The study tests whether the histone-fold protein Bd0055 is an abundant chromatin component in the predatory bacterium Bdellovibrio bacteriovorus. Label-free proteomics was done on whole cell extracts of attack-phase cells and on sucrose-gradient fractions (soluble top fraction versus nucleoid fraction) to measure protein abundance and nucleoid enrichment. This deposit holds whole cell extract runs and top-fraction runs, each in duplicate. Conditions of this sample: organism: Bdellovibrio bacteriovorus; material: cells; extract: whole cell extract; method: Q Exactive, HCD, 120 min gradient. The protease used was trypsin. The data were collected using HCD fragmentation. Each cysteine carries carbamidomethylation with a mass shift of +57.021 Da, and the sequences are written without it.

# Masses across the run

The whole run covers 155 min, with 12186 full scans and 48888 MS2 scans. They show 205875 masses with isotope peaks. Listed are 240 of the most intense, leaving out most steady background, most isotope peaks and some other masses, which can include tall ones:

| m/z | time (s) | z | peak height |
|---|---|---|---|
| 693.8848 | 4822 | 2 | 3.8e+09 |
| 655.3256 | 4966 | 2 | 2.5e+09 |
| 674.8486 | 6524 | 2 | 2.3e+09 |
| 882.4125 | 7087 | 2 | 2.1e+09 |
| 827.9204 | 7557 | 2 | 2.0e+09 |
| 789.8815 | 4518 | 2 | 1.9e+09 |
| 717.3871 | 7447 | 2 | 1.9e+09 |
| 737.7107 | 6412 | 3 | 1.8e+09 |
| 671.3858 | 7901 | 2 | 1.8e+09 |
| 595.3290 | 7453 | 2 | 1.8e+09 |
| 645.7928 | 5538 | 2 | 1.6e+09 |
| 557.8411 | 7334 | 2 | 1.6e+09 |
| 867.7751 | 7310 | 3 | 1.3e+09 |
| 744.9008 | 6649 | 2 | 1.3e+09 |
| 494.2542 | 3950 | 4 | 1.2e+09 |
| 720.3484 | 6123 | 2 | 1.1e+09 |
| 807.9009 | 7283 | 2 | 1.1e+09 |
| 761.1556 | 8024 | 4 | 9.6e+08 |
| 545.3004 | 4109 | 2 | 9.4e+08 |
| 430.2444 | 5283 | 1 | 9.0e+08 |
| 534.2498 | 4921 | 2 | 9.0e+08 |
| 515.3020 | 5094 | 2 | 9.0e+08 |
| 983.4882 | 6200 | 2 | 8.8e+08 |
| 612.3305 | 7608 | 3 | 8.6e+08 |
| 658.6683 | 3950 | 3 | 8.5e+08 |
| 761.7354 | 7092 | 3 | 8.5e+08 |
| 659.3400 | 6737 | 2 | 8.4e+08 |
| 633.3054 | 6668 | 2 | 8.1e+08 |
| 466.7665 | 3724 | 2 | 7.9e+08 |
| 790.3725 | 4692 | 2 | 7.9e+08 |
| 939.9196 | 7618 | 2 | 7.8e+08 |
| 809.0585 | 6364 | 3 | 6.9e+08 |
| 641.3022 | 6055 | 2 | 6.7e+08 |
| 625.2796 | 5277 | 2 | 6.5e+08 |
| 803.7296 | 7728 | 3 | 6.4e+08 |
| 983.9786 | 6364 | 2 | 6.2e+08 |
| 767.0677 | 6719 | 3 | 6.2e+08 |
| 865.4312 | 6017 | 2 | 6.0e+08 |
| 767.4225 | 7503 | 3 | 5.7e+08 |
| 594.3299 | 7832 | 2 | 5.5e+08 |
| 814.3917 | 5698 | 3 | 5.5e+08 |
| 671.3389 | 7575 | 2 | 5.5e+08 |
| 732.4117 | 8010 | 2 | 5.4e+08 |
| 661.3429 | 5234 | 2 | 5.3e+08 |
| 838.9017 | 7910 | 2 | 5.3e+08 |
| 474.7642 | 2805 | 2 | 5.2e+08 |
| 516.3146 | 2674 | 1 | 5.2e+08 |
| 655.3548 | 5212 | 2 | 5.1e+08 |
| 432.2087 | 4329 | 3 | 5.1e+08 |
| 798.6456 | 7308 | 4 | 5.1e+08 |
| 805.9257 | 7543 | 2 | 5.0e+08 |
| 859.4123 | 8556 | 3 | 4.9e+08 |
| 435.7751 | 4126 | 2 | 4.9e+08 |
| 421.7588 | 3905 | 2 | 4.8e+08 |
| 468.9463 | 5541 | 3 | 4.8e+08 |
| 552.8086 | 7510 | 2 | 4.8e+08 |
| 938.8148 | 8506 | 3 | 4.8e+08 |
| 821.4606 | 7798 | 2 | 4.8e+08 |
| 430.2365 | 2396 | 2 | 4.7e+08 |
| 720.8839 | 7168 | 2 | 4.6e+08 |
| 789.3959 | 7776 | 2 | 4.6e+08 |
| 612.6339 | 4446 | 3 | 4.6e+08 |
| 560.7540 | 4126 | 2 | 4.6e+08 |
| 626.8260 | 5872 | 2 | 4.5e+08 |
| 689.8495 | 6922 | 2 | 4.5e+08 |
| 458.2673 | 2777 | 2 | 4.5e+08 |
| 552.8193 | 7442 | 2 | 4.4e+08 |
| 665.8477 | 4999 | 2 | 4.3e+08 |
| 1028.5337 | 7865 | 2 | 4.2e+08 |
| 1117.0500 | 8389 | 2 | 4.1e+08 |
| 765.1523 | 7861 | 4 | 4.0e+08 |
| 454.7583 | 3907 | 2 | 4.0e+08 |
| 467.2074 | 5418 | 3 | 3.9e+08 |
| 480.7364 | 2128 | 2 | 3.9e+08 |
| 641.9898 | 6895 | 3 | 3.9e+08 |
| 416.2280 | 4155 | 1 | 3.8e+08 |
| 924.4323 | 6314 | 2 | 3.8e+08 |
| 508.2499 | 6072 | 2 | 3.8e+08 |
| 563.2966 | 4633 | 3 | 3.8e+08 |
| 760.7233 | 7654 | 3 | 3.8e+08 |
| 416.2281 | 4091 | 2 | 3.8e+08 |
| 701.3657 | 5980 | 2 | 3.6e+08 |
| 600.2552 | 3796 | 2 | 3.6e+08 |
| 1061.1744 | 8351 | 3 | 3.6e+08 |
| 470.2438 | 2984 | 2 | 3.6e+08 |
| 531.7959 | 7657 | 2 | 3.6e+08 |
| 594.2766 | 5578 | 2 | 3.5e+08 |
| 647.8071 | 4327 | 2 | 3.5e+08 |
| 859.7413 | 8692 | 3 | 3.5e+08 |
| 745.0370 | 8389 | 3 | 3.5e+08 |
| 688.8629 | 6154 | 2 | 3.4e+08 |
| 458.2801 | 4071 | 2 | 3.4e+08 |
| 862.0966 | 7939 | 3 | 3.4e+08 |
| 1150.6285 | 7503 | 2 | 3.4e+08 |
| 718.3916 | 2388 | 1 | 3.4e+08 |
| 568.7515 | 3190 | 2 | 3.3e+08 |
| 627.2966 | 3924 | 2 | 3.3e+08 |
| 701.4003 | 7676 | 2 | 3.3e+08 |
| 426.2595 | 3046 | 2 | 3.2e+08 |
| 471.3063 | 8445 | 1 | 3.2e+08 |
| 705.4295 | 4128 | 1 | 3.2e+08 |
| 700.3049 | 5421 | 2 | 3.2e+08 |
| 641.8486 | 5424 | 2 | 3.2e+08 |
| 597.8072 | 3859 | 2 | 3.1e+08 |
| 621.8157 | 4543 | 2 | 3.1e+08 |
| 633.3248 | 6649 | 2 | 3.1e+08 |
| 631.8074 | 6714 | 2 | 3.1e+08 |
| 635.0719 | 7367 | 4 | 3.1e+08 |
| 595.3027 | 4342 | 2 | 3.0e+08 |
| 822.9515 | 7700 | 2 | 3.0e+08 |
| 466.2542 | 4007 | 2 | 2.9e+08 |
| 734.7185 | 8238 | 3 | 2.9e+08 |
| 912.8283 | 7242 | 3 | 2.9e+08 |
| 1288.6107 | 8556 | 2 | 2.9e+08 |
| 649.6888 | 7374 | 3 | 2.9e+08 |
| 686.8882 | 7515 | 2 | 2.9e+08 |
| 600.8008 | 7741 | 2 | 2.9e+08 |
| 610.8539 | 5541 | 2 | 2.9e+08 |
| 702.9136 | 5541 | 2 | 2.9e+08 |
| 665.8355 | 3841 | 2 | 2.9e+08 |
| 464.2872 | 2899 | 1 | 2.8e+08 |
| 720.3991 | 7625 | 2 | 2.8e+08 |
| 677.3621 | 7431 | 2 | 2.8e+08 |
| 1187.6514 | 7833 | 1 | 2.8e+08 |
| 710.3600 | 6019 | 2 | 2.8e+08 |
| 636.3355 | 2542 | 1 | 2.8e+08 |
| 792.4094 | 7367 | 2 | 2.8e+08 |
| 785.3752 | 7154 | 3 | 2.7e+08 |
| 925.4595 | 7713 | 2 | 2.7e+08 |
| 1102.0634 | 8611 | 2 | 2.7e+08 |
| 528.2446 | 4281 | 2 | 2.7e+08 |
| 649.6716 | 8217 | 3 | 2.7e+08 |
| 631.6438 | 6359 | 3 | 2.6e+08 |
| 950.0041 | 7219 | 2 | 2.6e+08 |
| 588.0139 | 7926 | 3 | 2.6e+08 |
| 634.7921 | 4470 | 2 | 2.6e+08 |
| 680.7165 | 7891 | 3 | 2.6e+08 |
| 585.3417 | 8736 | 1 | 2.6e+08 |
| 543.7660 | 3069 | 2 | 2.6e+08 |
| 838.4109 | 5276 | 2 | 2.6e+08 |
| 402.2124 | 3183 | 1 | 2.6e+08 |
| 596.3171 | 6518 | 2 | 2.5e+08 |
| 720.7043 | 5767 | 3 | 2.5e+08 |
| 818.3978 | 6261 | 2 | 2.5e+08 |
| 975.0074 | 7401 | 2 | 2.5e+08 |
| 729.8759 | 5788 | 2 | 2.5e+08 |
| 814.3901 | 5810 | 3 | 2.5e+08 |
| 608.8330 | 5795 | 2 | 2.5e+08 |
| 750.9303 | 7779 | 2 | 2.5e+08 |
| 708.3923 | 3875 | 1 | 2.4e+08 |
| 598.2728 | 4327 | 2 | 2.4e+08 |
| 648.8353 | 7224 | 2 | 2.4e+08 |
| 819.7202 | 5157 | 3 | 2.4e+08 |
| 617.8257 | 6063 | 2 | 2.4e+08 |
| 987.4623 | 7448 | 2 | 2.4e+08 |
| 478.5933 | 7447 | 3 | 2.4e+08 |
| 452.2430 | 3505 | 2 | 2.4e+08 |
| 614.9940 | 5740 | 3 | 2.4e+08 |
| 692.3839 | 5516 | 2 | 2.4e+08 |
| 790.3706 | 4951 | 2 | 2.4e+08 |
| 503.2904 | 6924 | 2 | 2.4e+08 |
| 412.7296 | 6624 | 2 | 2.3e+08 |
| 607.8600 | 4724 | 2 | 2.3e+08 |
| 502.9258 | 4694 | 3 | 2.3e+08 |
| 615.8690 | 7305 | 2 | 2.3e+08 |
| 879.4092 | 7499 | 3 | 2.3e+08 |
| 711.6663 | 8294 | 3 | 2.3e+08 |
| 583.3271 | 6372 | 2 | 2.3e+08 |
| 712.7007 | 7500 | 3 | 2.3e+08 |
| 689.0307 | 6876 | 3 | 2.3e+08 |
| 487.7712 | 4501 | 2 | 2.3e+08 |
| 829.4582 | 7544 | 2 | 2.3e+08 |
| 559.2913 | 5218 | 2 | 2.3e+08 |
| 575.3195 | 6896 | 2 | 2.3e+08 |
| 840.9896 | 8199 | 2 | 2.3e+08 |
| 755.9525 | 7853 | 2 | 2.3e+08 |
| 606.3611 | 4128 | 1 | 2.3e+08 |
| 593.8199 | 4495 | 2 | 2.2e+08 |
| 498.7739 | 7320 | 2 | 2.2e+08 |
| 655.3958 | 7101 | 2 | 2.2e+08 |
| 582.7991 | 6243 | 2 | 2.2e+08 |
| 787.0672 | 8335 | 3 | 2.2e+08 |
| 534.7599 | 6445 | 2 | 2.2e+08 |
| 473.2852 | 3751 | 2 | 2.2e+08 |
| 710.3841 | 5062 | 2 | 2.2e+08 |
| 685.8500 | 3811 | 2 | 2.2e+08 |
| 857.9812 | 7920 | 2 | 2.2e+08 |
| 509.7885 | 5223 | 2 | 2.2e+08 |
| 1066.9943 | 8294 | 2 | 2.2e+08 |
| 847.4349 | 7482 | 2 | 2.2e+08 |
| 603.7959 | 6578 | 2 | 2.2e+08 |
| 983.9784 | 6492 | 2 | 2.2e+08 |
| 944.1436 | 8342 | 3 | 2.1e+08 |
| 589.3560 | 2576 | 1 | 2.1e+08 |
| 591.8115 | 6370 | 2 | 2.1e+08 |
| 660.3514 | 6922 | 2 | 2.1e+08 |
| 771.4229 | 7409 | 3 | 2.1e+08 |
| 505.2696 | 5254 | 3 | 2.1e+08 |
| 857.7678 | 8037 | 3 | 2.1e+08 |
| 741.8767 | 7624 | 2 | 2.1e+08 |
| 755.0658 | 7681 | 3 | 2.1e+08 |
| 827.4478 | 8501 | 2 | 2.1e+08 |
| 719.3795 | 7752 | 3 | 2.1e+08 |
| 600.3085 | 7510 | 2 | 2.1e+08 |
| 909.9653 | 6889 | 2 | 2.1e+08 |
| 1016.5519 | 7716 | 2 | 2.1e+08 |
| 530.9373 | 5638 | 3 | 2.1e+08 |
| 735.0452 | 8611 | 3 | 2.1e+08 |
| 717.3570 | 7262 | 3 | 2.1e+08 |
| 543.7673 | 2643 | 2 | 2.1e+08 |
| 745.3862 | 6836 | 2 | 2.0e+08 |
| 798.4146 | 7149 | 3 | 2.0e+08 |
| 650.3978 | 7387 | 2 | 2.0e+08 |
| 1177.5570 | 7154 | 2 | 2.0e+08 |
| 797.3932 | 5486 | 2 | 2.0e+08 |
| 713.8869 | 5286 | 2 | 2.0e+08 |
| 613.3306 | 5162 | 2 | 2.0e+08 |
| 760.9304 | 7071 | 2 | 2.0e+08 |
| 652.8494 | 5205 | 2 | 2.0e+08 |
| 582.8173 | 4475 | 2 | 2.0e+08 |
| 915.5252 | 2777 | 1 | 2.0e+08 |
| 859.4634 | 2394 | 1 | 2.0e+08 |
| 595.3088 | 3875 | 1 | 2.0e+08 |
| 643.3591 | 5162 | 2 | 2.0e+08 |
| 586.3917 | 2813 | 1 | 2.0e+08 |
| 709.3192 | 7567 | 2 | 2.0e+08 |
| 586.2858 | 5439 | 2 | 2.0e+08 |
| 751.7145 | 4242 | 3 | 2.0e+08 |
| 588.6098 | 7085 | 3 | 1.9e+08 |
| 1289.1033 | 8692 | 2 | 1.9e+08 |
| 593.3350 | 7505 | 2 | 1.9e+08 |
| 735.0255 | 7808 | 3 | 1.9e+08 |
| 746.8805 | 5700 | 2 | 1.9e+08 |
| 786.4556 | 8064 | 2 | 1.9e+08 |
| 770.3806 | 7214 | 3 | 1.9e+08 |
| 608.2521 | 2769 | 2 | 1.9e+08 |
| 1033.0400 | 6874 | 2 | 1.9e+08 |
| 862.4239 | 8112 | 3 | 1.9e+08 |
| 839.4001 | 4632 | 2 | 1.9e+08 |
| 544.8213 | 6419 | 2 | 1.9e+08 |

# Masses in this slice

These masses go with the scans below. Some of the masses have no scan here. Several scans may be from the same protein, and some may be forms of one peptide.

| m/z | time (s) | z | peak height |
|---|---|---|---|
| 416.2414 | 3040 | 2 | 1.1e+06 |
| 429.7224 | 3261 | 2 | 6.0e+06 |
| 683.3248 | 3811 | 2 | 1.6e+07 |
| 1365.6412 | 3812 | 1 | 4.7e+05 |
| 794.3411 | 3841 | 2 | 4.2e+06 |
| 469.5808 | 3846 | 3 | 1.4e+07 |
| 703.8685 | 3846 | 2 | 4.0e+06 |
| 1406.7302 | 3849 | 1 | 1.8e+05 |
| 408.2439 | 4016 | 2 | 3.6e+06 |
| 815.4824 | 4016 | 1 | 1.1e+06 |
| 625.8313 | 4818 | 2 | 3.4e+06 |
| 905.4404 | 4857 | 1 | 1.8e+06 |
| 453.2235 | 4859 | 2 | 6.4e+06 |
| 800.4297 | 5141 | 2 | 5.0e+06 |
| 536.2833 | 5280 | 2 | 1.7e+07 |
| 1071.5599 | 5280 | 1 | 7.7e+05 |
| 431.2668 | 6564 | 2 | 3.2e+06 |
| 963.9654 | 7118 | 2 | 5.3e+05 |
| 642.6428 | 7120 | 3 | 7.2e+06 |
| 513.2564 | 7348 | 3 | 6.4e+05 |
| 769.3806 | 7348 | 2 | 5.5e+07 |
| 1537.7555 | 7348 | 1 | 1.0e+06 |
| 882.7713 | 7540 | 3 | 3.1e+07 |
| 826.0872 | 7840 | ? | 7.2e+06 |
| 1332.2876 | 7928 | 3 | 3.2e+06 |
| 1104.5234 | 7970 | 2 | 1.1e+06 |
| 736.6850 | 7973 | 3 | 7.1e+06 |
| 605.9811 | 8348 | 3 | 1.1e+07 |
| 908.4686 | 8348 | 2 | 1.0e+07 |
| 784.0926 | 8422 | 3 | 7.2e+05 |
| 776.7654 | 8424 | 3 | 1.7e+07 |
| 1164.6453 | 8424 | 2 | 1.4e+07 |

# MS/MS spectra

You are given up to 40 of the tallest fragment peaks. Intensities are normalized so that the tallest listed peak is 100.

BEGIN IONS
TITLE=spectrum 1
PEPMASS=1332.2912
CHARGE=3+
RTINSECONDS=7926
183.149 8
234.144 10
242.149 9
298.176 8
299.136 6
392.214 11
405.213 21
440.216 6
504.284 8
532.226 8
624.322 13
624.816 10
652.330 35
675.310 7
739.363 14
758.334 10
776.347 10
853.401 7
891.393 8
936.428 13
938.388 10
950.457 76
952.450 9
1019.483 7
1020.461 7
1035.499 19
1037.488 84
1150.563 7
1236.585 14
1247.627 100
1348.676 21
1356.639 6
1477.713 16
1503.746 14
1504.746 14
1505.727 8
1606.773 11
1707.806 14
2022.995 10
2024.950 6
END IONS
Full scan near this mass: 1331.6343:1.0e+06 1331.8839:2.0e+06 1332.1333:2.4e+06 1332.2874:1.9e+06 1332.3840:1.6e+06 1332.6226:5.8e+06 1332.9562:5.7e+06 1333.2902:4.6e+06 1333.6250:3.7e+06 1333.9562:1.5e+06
Candidates:
1. YLQVSTDEVYGTLQMEDPAFTEETPISPNSPYSASK: 0.99
Peak annotations:
- 234.14: y2
- 242.15: LQ internal
- 298.18: PIS internal
- 299.14: SPN internal
- 392.21: y4
- 405.21: b3
- 504.28: b4
- 624.32: y12++
- 652.33: y6
- 739.36: y7
- 853.40: y8
- 936.43: b8
- 950.46: y9
- 1019.48: y10-H2O
- 1020.46: y10-NH3
- 1035.50: b9
- 1037.49: y10
- 1150.56: y11
- 1247.63: y12
- 1348.68: y13
- 1356.64: b12
- 1477.71: y14
- 1606.77: y15
- 1707.81: y16

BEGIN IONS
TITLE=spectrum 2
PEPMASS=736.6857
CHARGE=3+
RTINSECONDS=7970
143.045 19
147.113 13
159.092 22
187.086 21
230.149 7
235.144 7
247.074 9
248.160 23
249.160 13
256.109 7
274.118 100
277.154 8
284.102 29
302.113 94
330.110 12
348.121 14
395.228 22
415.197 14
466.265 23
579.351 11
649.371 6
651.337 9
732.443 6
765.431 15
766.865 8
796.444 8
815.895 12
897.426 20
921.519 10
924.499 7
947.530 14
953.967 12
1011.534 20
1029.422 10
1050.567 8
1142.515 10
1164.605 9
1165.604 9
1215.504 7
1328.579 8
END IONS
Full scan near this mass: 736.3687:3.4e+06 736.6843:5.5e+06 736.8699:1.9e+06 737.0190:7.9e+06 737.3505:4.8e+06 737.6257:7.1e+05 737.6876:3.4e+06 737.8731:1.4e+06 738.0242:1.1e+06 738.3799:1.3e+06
Candidates:
1. DWIYVDDHNEGVWLAFTK: 0.99
Peak annotations:
- 147.11: y1
- 159.09: immonium W
- 230.15: y2-H2O
- 248.16: y2
- 249.16: IY-CO internal
- 274.12: a2
- 277.15: IY internal
- 284.10: b2-H2O
- 302.11: b2
- 395.23: y3
- 415.20: b3
- 466.27: y4
- 579.35: y5
- 651.34: y11++
- 765.43: y6
- 815.90: y14++
- 897.43: y15++
- 921.52: y8
- 953.97: y16++
- 1050.57: y9
- 1164.61: y10
- 1165.60: y10 13C
Likely interfering peptide: MDTISQFLTM[+15.9949]IR (2+), giving b2 247.07, b3 348.12, y5 649.37, y7 924.50, y8 1011.53

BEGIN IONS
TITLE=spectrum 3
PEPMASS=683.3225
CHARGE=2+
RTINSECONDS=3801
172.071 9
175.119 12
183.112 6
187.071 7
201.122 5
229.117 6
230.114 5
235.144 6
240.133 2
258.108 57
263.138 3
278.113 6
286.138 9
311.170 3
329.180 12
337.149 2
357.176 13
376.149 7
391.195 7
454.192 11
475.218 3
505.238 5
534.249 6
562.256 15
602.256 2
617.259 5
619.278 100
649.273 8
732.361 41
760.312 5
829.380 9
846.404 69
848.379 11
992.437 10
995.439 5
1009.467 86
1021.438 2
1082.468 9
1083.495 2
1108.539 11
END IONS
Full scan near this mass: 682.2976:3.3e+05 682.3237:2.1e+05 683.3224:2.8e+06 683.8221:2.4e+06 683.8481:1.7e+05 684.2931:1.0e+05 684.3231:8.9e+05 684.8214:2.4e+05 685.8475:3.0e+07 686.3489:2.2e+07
Candidates:
1. AGEVYNLGGNSER: 0.99
Peak annotations:
- 172.07: GN internal
- 175.12: y1
- 187.07: GE internal
- 201.12: EV-CO internal
- 229.12: EV internal
- 230.11: a3
- 235.14: VY-CO internal
- 258.11: b3
- 263.14: VY internal
- 278.11: YN internal
- 286.14: GEV internal
- 329.18: a4
- 357.18: b4
- 391.20: y3
- 505.24: y4
- 562.26: y5
- 602.26: y6-NH3
- 617.26: b6-NH3
- 619.28: y6
- 732.36: y7
- 829.38: y8-NH3
- 846.40: y8
- 992.44: y9-NH3
- 1009.47: y9
- 1108.54: y10

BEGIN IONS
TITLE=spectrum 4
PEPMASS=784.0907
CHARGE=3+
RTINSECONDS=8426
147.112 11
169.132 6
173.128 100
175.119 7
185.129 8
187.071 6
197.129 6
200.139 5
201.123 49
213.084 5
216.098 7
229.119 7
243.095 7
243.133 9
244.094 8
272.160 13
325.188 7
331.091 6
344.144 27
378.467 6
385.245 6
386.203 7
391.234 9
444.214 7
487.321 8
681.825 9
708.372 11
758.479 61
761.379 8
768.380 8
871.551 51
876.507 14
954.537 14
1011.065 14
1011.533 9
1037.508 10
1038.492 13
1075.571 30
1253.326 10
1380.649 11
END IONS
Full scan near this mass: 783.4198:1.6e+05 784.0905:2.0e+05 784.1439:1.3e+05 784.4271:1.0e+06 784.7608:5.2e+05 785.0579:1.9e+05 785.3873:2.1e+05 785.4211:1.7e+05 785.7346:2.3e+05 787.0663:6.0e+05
Candidates:
1. SIENPNIFVETNVLGTLNLLK with a sodium ion in place of a proton (+21.982 Da) (unlocalised): 0.40
2. none of these: 0.60
Peak annotations:
- 147.11: y1
- 173.13: a2
- 201.12: b2
- 216.10: TN internal
- 243.13: IE internal
- 244.09: EN internal
- 272.16: LGT internal
- 325.19: PNI internal
- 385.25: LGTL internal
- 386.20: GTLN internal
- 444.21: b4
- 487.32: y4
- 758.48: y7
- 768.38: b7
- 871.55: y8
- 1011.07: y18++
- 1075.57: y19++
- 1380.65: b12

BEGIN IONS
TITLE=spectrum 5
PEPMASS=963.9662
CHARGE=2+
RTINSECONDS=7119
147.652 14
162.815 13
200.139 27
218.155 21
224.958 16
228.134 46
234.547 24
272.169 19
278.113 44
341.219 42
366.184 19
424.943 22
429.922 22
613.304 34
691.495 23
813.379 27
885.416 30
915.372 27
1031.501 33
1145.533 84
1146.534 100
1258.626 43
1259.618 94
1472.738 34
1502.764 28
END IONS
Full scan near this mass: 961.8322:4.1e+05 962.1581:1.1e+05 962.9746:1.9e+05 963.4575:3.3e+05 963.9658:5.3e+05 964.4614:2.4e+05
Candidates:
1. YNFSGVLNFAAESHVDR at M+1: 0.90
Peak annotations:
- 278.11: b2
- 613.30: y5
- 813.38: y7
- 1031.50: y9
- 1145.53: y10
- 1146.53: y10 13C
- 1258.63: y11

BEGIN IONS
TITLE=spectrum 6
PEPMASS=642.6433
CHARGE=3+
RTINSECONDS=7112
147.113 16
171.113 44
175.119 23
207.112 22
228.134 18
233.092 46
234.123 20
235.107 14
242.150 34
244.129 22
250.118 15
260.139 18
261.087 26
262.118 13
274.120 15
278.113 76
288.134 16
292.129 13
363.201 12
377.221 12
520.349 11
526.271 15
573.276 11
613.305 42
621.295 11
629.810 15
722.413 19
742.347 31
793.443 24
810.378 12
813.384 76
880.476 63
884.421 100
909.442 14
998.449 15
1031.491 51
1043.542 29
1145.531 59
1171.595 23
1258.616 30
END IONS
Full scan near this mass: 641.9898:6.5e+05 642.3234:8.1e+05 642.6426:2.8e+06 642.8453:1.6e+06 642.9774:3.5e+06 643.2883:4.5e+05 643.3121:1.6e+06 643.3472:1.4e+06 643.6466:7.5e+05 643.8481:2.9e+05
Candidates:
1. YNFSGVLNFAAESHVDR: 0.99
Peak annotations:
- 175.12: y1
- 207.11: FS-CO internal
- 228.13: LN internal
- 234.12: NF-CO internal
- 235.11: FS internal
- 244.13: SGV internal
- 250.12: a2
- 261.09: b2-NH3
- 262.12: NF internal
- 274.12: FSG-H2O internal
- 278.11: b2
- 292.13: FSG internal
- 526.27: y4
- 613.31: y5
- 621.30: y11-NH3++
- 629.81: y11++
- 742.35: y6
- 810.38: b15-NH3++
- 813.38: y7
- 884.42: y8
- 1031.49: y9
- 1145.53: y10
- 1258.62: y11
Likely interfering peptide: LGAYSASDFLLK (2+), giving y1 147.11, b2 171.11, b3 242.15, y4 520.35, y7 793.44, y8 880.48, y9 1043.54, y11 1171.60

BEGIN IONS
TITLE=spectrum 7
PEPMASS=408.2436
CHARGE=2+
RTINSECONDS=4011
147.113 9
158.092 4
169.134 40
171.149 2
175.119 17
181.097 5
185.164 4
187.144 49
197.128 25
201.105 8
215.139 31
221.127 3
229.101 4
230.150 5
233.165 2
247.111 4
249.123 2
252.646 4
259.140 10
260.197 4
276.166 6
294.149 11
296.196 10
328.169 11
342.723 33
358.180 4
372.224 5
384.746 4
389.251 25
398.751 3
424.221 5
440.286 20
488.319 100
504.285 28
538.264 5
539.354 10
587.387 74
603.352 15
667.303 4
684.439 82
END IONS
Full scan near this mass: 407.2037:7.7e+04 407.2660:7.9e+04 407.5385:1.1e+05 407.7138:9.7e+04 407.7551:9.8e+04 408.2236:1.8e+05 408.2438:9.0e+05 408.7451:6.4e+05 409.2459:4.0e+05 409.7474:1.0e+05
Candidates:
1. MPVVITR: 0.99
Peak annotations:
- 158.09: y1-NH3
- 169.13: PV-CO internal
- 175.12: y1
- 187.14: IT-CO internal
- 197.13: PV internal
- 201.11: a2
- 215.14: IT internal
- 229.10: b2
- 259.14: y2-NH3
- 276.17: y2
- 296.20: PVV internal
- 328.17: b3
- 342.72: y6++
- 372.22: y3-NH3
- 389.25: y3
- 488.32: y4
- 587.39: y5
- 684.44: y6

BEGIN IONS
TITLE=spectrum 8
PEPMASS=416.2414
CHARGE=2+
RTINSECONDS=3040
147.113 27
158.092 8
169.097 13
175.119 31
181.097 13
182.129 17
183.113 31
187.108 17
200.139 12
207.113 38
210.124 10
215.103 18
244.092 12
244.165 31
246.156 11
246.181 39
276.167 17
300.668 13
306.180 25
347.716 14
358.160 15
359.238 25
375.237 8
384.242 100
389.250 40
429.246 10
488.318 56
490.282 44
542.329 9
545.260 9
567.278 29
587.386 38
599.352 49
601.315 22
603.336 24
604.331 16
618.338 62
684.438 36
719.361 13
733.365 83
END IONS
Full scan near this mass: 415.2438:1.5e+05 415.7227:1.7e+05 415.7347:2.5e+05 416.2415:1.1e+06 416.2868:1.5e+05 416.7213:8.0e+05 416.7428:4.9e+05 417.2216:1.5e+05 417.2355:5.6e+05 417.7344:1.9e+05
Against scan 7, this peptide measures about 16.00 Da heavier. Shared peaks include that scan's y1, y2, y3, y4, y5 and y6.
Candidates:
1. M[+15.9949]PVVITR: 0.99
Peak annotations:
- 158.09: y1-NH3
- 175.12: y1
- 181.10: b2-CH4SO
- 276.17: y2
- 384.24: p-CH4SO++
- 389.25: y3
- 488.32: y4
- 587.39: y5
- 684.44: y6
Likely interfering peptide: VDQMLAR (2+), giving b2 215.10, y2 246.16, y3 359.24, y4 490.28, y5 618.34, y6 733.37

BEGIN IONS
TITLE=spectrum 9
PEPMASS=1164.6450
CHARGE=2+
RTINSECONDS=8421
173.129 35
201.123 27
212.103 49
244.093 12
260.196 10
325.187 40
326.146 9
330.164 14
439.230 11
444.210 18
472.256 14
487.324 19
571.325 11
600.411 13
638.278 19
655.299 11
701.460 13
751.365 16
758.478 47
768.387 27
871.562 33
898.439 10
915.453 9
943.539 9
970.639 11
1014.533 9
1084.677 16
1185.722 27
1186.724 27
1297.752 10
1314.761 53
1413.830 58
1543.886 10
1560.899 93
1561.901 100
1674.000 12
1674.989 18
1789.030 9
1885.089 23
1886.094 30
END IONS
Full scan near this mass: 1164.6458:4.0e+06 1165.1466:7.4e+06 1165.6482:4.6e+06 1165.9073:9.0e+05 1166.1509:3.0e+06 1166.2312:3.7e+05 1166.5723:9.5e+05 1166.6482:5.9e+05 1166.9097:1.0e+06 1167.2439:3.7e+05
Candidates:
1. SIENPNIFVETNVLGTLNLLK: 0.99
Peak annotations:
- 173.13: a2
- 201.12: b2
- 212.10: NP internal
- 244.09: EN internal
- 260.20: y2
- 325.19: PNI internal
- 326.15: NPN internal
- 330.16: b3
- 439.23: NPNI internal
- 444.21: b4
- 472.26: PNIF internal
- 487.32: y4
- 571.33: PNIFV internal
- 600.41: y5
- 638.28: b6-NH3
- 655.30: b6
- 701.46: y6
- 751.37: b7-NH3
- 758.48: y7
- 768.39: b7
- 871.56: y8
- 898.44: b8-NH3
- 915.45: b8
- 970.64: y9
- 1014.53: b9
- 1084.68: y10
- 1185.72: y11
- 1186.72: y11 13C
- 1297.75: y12-NH3
- 1314.76: y12
- 1413.83: y13
- 1543.89: y14-NH3
- 1560.90: y14
- 1561.90: y14 13C
- 1674.00: y15
- 1674.99: y15 13C
- 1885.09: y17
- 1886.09: y17 13C

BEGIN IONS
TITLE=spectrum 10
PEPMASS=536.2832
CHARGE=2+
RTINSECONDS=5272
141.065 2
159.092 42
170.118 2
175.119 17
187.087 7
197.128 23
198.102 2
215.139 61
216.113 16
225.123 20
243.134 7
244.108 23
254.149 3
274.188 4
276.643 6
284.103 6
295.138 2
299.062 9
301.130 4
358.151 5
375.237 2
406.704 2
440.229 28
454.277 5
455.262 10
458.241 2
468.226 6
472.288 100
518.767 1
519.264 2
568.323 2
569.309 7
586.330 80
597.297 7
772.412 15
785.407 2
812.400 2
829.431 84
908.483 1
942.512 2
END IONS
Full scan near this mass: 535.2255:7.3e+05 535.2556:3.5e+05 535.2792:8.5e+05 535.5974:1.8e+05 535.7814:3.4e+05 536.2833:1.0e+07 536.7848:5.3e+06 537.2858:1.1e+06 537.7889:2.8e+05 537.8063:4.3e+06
Candidates:
1. ELGWNPTVR: 0.99
Peak annotations:
- 159.09: immonium W
- 175.12: y1
- 215.14: a2
- 216.11: GW-CO internal
- 225.12: b2-H2O
- 243.13: b2
- 244.11: GW internal
- 274.19: y2
- 301.13: WN internal
- 358.15: GWN internal
- 375.24: y3
- 406.70: y7-NH3++
- 454.28: y4-H2O
- 455.26: y4-NH3
- 468.23: b4-H2O
- 472.29: y4
- 568.32: y5-H2O
- 569.31: y5-NH3
- 586.33: y5
- 772.41: y6
- 812.40: y7-NH3
- 829.43: y7
- 942.51: y8

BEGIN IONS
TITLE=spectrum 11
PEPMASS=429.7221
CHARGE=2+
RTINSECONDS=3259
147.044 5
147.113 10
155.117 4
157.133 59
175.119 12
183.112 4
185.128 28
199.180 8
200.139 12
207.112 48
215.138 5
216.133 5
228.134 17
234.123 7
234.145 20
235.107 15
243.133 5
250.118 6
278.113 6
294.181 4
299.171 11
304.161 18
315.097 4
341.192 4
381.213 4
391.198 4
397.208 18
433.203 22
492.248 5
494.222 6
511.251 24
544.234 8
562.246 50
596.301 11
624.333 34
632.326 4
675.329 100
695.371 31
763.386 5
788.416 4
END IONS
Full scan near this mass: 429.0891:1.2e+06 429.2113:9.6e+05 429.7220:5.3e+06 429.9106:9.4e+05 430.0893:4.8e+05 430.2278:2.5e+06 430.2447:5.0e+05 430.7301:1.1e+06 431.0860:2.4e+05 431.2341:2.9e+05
Candidates:
1. YAINYSK: 0.99
Peak annotations:
- 147.11: y1
- 207.11: a2
- 216.13: y2-H2O
- 234.15: y2
- 235.11: b2
- 299.17: AIN internal
- 304.16: y5-NH3++
- 391.20: INY internal
- 397.21: y3
- 494.22: y4-NH3
- 511.25: y4
- 624.33: y5
- 695.37: y6

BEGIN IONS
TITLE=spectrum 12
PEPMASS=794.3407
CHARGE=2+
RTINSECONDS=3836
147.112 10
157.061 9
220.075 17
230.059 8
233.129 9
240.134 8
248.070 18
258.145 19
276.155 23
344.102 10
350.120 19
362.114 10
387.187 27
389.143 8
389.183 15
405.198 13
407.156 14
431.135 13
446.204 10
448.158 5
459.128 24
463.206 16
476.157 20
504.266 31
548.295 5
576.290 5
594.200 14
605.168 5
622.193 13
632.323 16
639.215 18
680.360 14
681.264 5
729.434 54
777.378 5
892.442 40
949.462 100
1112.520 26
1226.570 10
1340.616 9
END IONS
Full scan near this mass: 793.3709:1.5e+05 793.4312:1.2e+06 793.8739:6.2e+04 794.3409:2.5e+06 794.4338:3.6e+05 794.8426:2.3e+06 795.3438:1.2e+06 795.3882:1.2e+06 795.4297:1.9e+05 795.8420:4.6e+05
Candidates:
1. CSNNYGPYQVEEK: 0.99
Peak annotations:
- 147.11: y1
- 220.08: a2
- 230.06: b2-H2O
- 248.07: b2
- 258.15: y2-H2O
- 276.16: y2
- 344.10: b3-H2O
- 362.11: b3
- 387.19: y3-H2O
- 389.18: PYQ internal
- 405.20: y3
- 446.20: GPYQ internal
- 448.16: a4
- 459.13: b4-NH3
- 476.16: b4
- 504.27: y4
- 622.19: b5-NH3
- 632.32: y5
- 639.22: b5
- 777.38: y6-H2O
- 892.44: y7
- 949.46: y8
- 1112.52: y9
- 1226.57: y10
- 1340.62: y11

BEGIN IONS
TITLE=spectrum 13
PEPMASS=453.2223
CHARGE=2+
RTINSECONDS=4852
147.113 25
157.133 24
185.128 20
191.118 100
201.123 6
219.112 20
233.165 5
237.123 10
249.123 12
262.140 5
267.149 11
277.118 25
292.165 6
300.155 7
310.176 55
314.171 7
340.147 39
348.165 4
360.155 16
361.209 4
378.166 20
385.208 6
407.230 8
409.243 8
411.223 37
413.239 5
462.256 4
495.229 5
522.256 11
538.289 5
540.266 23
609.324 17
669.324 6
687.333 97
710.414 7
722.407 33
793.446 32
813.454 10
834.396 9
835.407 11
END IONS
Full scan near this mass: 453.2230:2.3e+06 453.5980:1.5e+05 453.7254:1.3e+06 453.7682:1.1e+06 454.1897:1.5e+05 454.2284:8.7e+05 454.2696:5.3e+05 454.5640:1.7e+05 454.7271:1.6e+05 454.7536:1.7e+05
Candidates:
1. AFFETYK: 0.99
Peak annotations:
- 147.11: y1
- 191.12: a2
- 219.11: b2
- 249.12: FE-CO internal
- 277.12: FE internal
- 292.17: y2-H2O
- 310.18: y2
- 360.16: FET-H2O internal
- 378.17: FET internal
- 411.22: y3
- 522.26: y4-H2O
- 540.27: y4
- 669.32: y5-H2O
- 687.33: y5
- 834.40: y6

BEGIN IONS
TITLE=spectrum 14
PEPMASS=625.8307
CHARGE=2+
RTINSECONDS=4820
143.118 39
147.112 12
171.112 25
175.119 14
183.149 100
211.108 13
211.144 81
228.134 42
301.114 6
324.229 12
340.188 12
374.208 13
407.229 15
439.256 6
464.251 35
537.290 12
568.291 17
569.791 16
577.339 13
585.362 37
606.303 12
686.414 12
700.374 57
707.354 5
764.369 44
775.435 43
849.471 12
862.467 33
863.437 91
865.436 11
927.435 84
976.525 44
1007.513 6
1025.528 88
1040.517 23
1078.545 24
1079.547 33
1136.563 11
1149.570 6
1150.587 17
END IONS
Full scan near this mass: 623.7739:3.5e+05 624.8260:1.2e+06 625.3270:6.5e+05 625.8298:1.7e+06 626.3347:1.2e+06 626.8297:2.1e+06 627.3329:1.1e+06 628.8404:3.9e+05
Candidates:
1. LPIYGTGM[+15.9949]NIR: 0.99
Peak annotations:
- 175.12: y1
- 183.15: a2
- 211.14: b2
- 324.23: b3
- 374.21: PIY internal
- 606.30: y5
- 700.37: y7-CH4SO
- 707.35: y6
- 764.37: y7
- 863.44: y8-CH4SO
- 927.44: y8
- 976.53: y9-CH4SO
- 1040.52: y9

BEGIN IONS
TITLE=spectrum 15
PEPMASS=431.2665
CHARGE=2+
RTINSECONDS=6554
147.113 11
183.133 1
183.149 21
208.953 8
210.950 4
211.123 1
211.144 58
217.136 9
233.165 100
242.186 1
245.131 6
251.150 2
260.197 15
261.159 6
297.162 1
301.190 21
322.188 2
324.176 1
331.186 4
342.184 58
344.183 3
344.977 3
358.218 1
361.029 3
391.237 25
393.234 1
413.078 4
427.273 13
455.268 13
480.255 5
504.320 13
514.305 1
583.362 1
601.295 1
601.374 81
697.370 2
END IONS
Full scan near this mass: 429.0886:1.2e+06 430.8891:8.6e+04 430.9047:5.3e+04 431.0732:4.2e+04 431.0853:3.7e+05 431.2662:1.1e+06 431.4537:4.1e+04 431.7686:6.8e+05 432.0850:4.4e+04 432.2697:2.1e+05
Candidates:
1. FIPLMIK: 0.99
Peak annotations:
- 147.11: y1
- 183.15: IP-CO internal
- 211.14: IP internal
- 217.14: LM-CO internal
- 233.17: a2
- 242.19: y2-H2O
- 245.13: LM internal
- 260.20: y2
- 261.16: b2
- 301.19: y5++
- 342.18: PLM internal
- 358.22: LMI internal
- 391.24: y3
- 455.27: IPLM internal
- 504.32: y4
- 601.37: y5

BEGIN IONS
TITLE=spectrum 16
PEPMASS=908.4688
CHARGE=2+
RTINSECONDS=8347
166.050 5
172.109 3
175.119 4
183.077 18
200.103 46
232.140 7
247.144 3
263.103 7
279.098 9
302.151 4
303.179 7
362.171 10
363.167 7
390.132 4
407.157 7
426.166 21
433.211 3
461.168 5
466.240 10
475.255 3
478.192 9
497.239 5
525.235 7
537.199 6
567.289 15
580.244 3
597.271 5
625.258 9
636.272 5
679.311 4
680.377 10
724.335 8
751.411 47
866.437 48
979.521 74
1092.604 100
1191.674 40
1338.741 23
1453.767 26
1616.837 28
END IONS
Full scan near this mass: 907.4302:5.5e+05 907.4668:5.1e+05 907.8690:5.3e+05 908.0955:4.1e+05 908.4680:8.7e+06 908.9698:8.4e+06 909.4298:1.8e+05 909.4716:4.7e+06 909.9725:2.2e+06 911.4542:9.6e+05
Candidates:
1. AQYDFVILDALTYAGR: 0.99
Peak annotations:
- 172.11: a2
- 175.12: y1
- 183.08: b2-NH3
- 200.10: b2
- 232.14: y2
- 247.14: FV internal
- 263.10: DF internal
- 279.10: YD internal
- 303.18: y3
- 362.17: DFV internal
- 363.17: b3
- 407.16: QYD internal
- 426.17: YDF internal
- 461.17: b4-NH3
- 466.24: y4
- 475.26: DFVI internal
- 478.19: b4
- 525.24: YDFV internal
- 567.29: y5
- 597.27: a5
- 625.26: b5
- 680.38: y6
- 724.34: b6
- 751.41: y7
- 866.44: y8
- 979.52: y9
- 1092.60: y10
- 1191.67: y11
- 1338.74: y12
- 1453.77: y13
- 1616.84: y14

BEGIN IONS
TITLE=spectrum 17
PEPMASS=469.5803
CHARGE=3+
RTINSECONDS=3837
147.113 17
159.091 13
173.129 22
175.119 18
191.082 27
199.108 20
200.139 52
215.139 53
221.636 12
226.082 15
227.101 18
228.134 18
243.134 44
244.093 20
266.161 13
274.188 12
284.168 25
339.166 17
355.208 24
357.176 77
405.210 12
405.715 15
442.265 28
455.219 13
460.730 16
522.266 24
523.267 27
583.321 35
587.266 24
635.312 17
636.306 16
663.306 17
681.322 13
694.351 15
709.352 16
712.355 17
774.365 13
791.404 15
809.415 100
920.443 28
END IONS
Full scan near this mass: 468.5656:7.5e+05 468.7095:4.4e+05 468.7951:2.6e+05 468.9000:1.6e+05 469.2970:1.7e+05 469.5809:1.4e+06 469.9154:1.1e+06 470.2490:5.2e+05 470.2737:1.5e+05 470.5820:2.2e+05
Candidates:
1. LENIQPELDAHK: 0.99
Peak annotations:
- 147.11: y1
- 199.11: PE-CO internal
- 200.14: NI-CO internal
- 215.14: a2
- 226.08: EN-H2O internal
- 227.10: PE internal
- 228.13: NI internal
- 243.13: b2
- 244.09: EN internal
- 266.16: y2-H2O
- 284.17: y2
- 339.17: b3-H2O
- 355.21: y3
- 357.18: b3
- 405.21: y7++
- 460.73: y8-NH3++
- 583.32: y5
- 663.31: PELDAH internal
- 694.35: y6-H2O
- 712.36: y6
- 791.40: y7-H2O
- 809.42: y7
- 920.44: y8-NH3

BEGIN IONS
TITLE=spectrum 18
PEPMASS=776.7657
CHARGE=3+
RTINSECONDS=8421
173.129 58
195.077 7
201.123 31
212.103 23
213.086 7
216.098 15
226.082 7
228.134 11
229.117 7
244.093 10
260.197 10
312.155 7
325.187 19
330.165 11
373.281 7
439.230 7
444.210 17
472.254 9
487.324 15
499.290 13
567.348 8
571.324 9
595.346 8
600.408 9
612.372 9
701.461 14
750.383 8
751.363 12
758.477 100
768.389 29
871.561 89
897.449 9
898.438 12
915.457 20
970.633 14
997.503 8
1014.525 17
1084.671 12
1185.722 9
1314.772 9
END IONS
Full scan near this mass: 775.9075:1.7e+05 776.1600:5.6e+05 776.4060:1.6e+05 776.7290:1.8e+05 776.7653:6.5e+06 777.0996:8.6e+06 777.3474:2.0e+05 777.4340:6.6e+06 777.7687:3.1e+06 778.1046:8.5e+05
The same neutral mass as scan 9, in a different charge state and at about the same time. The peaks in common include scan 9's y5, y6, y7, y8, y9, y10, y11 and y12.
Candidates:
1. SIENPNIFVETNVLGTLNLLK: 0.99
Peak annotations:
- 173.13: a2
- 201.12: b2
- 212.10: NP internal
- 216.10: TN internal
- 226.08: EN-H2O internal
- 228.13: NI internal
- 229.12: VE internal
- 244.09: EN internal
- 260.20: y2
- 312.16: b3-H2O
- 325.19: PNI internal
- 330.17: b3
- 373.28: y3
- 439.23: NPNI internal
- 444.21: b4
- 472.25: PNIF internal
- 487.32: y4
- 571.32: PNIFV internal
- 600.41: y5
- 701.46: y6
- 750.38: b7-H2O
- 751.36: b7-NH3
- 758.48: y7
- 768.39: b7
- 871.56: y8
- 897.45: b8-H2O
- 898.44: b8-NH3
- 915.46: b8
- 970.63: y9
- 997.50: b9-NH3
- 1014.53: b9
- 1084.67: y10
- 1185.72: y11
- 1314.77: y12

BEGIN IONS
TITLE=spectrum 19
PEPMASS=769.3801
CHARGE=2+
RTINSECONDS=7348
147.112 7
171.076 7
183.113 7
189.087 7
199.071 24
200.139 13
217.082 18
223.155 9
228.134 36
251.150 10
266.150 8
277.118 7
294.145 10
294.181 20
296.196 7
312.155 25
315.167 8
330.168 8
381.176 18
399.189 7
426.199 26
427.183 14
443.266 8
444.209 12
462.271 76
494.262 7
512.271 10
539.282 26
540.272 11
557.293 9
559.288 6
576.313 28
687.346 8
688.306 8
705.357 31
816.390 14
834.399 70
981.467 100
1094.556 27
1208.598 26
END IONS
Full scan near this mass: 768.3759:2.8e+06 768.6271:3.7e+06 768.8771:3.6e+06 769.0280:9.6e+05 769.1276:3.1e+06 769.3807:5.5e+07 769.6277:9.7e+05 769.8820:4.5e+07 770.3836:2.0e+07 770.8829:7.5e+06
Candidates:
1. ESLNLFEENPAFK: 0.99
Peak annotations:
- 147.11: y1
- 189.09: a2
- 199.07: b2-H2O
- 200.14: LN-CO internal
- 217.08: b2
- 228.13: LN internal
- 277.12: FE internal
- 294.18: y2
- 312.16: b3-H2O
- 315.17: SLN internal
- 330.17: b3
- 426.20: b4-H2O
- 427.18: b4-NH3
- 444.21: b4
- 462.27: y4
- 539.28: b5-H2O
- 557.29: b5
- 559.29: y5-NH3
- 576.31: y5
- 705.36: y6
- 834.40: y7
- 981.47: y8
- 1094.56: y9
- 1208.60: y10

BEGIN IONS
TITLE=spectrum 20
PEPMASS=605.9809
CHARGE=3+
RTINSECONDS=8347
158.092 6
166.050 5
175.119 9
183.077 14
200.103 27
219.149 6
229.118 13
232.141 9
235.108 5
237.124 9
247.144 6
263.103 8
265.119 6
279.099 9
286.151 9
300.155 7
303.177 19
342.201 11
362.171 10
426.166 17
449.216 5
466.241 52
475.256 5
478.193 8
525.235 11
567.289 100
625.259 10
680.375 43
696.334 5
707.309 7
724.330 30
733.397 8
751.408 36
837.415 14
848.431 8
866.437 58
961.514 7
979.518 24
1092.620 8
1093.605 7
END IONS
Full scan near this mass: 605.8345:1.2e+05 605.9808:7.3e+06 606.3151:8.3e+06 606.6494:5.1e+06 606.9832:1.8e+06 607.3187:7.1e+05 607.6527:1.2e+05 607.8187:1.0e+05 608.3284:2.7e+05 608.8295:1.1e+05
The same neutral mass as scan 16, at another charge and at about the same time. The peaks in common include scan 16's y2, y3, y4, y5, y6, y7, y8 and y9.
Candidates:
1. AQYDFVILDALTYAGR: 0.99
Peak annotations:
- 158.09: y1-NH3
- 175.12: y1
- 183.08: b2-NH3
- 200.10: b2
- 219.15: FV-CO internal
- 229.12: LD internal
- 232.14: y2
- 235.11: YA internal
- 237.12: TY-CO internal
- 247.14: FV internal
- 263.10: DF internal
- 265.12: TY internal
- 279.10: YD internal
- 286.15: y3-NH3
- 300.16: LDA internal
- 303.18: y3
- 342.20: ILD internal
- 362.17: DFV internal
- 426.17: YDF internal
- 449.22: y4-NH3
- 466.24: y4
- 475.26: DFVI internal
- 478.19: b4
- 525.24: YDFV internal
- 567.29: y5
- 625.26: b5
- 680.38: y6
- 696.33: a6
- 707.31: b6-NH3
- 724.33: b6
- 733.40: y7-H2O
- 751.41: y7
- 837.42: b7
- 848.43: y8-H2O
- 866.44: y8
- 961.51: y9-H2O
- 979.52: y9

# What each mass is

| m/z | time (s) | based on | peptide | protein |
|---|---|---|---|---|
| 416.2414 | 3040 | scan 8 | M[+15.9949]PVVITR | rmlB |
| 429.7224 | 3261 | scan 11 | YAINYSK | rmlB |
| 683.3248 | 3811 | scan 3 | AGEVYNLGGNSER | rmlB |
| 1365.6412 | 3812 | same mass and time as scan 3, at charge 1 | AGEVYNLGGNSER | rmlB |
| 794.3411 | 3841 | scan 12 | CSNNYGPYQVEEK | rmlB |
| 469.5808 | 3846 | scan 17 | LENIQPELDAHK | rmlB |
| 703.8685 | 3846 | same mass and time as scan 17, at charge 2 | LENIQPELDAHK | rmlB |
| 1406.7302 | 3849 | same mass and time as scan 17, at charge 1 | LENIQPELDAHK | rmlB |
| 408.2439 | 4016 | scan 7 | MPVVITR | rmlB |
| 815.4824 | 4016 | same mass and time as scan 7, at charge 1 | MPVVITR | rmlB |
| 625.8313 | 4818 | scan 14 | LPIYGTGM[+15.9949]NIR | rmlB |
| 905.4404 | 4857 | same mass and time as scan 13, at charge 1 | AFFETYK | rmlB |
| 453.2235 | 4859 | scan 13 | AFFETYK | rmlB |
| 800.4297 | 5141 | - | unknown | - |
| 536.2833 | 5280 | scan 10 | ELGWNPTVR | rmlB |
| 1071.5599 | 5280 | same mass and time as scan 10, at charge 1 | ELGWNPTVR | rmlB |
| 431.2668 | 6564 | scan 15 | FIPLMIK | rmlB |
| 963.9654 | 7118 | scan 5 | YNFSGVLNFAAESHVDR at M+1 | rmlB |
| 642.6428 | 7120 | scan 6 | YNFSGVLNFAAESHVDR | rmlB |
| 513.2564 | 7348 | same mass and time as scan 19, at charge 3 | ESLNLFEENPAFK | rmlB |
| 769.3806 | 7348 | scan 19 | ESLNLFEENPAFK | rmlB |
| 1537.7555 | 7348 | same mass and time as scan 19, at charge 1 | ESLNLFEENPAFK | rmlB |
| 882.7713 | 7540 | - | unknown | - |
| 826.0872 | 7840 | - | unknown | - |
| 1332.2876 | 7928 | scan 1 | YLQVSTDEVYGTLQMEDPAFTEETPISPNSPYSASK | rmlB |
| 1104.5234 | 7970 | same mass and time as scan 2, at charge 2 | DWIYVDDHNEGVWLAFTK | rmlB |
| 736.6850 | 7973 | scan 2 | DWIYVDDHNEGVWLAFTK | rmlB |
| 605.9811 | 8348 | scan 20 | AQYDFVILDALTYAGR | rmlB |
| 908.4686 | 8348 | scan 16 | AQYDFVILDALTYAGR | rmlB |
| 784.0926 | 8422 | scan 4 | SIENPNIFVETNVLGTLNLLK and a sodium ion in place of a proton (+21.982 Da), position not fixed by the fragments (only a guess) | rmlB, if the peptide is right |
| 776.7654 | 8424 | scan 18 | SIENPNIFVETNVLGTLNLLK | rmlB |
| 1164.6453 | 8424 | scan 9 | SIENPNIFVETNVLGTLNLLK | rmlB |

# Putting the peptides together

- Scans 1, 2, 3, 5, 6, 7, 8, 9, 10, 11, 12, 13, 14, 15, 16, 17, 18, 19 and 20: 15 peptides of dTDP-glucose 4,6-dehydratase (rmlB, Q6MLY4). These scans cover residues 30-57, 79-165, 174-207, 215-243, 246-258, 291-297 and 301-309 of its 328 residues. Scan 4 may belong here too.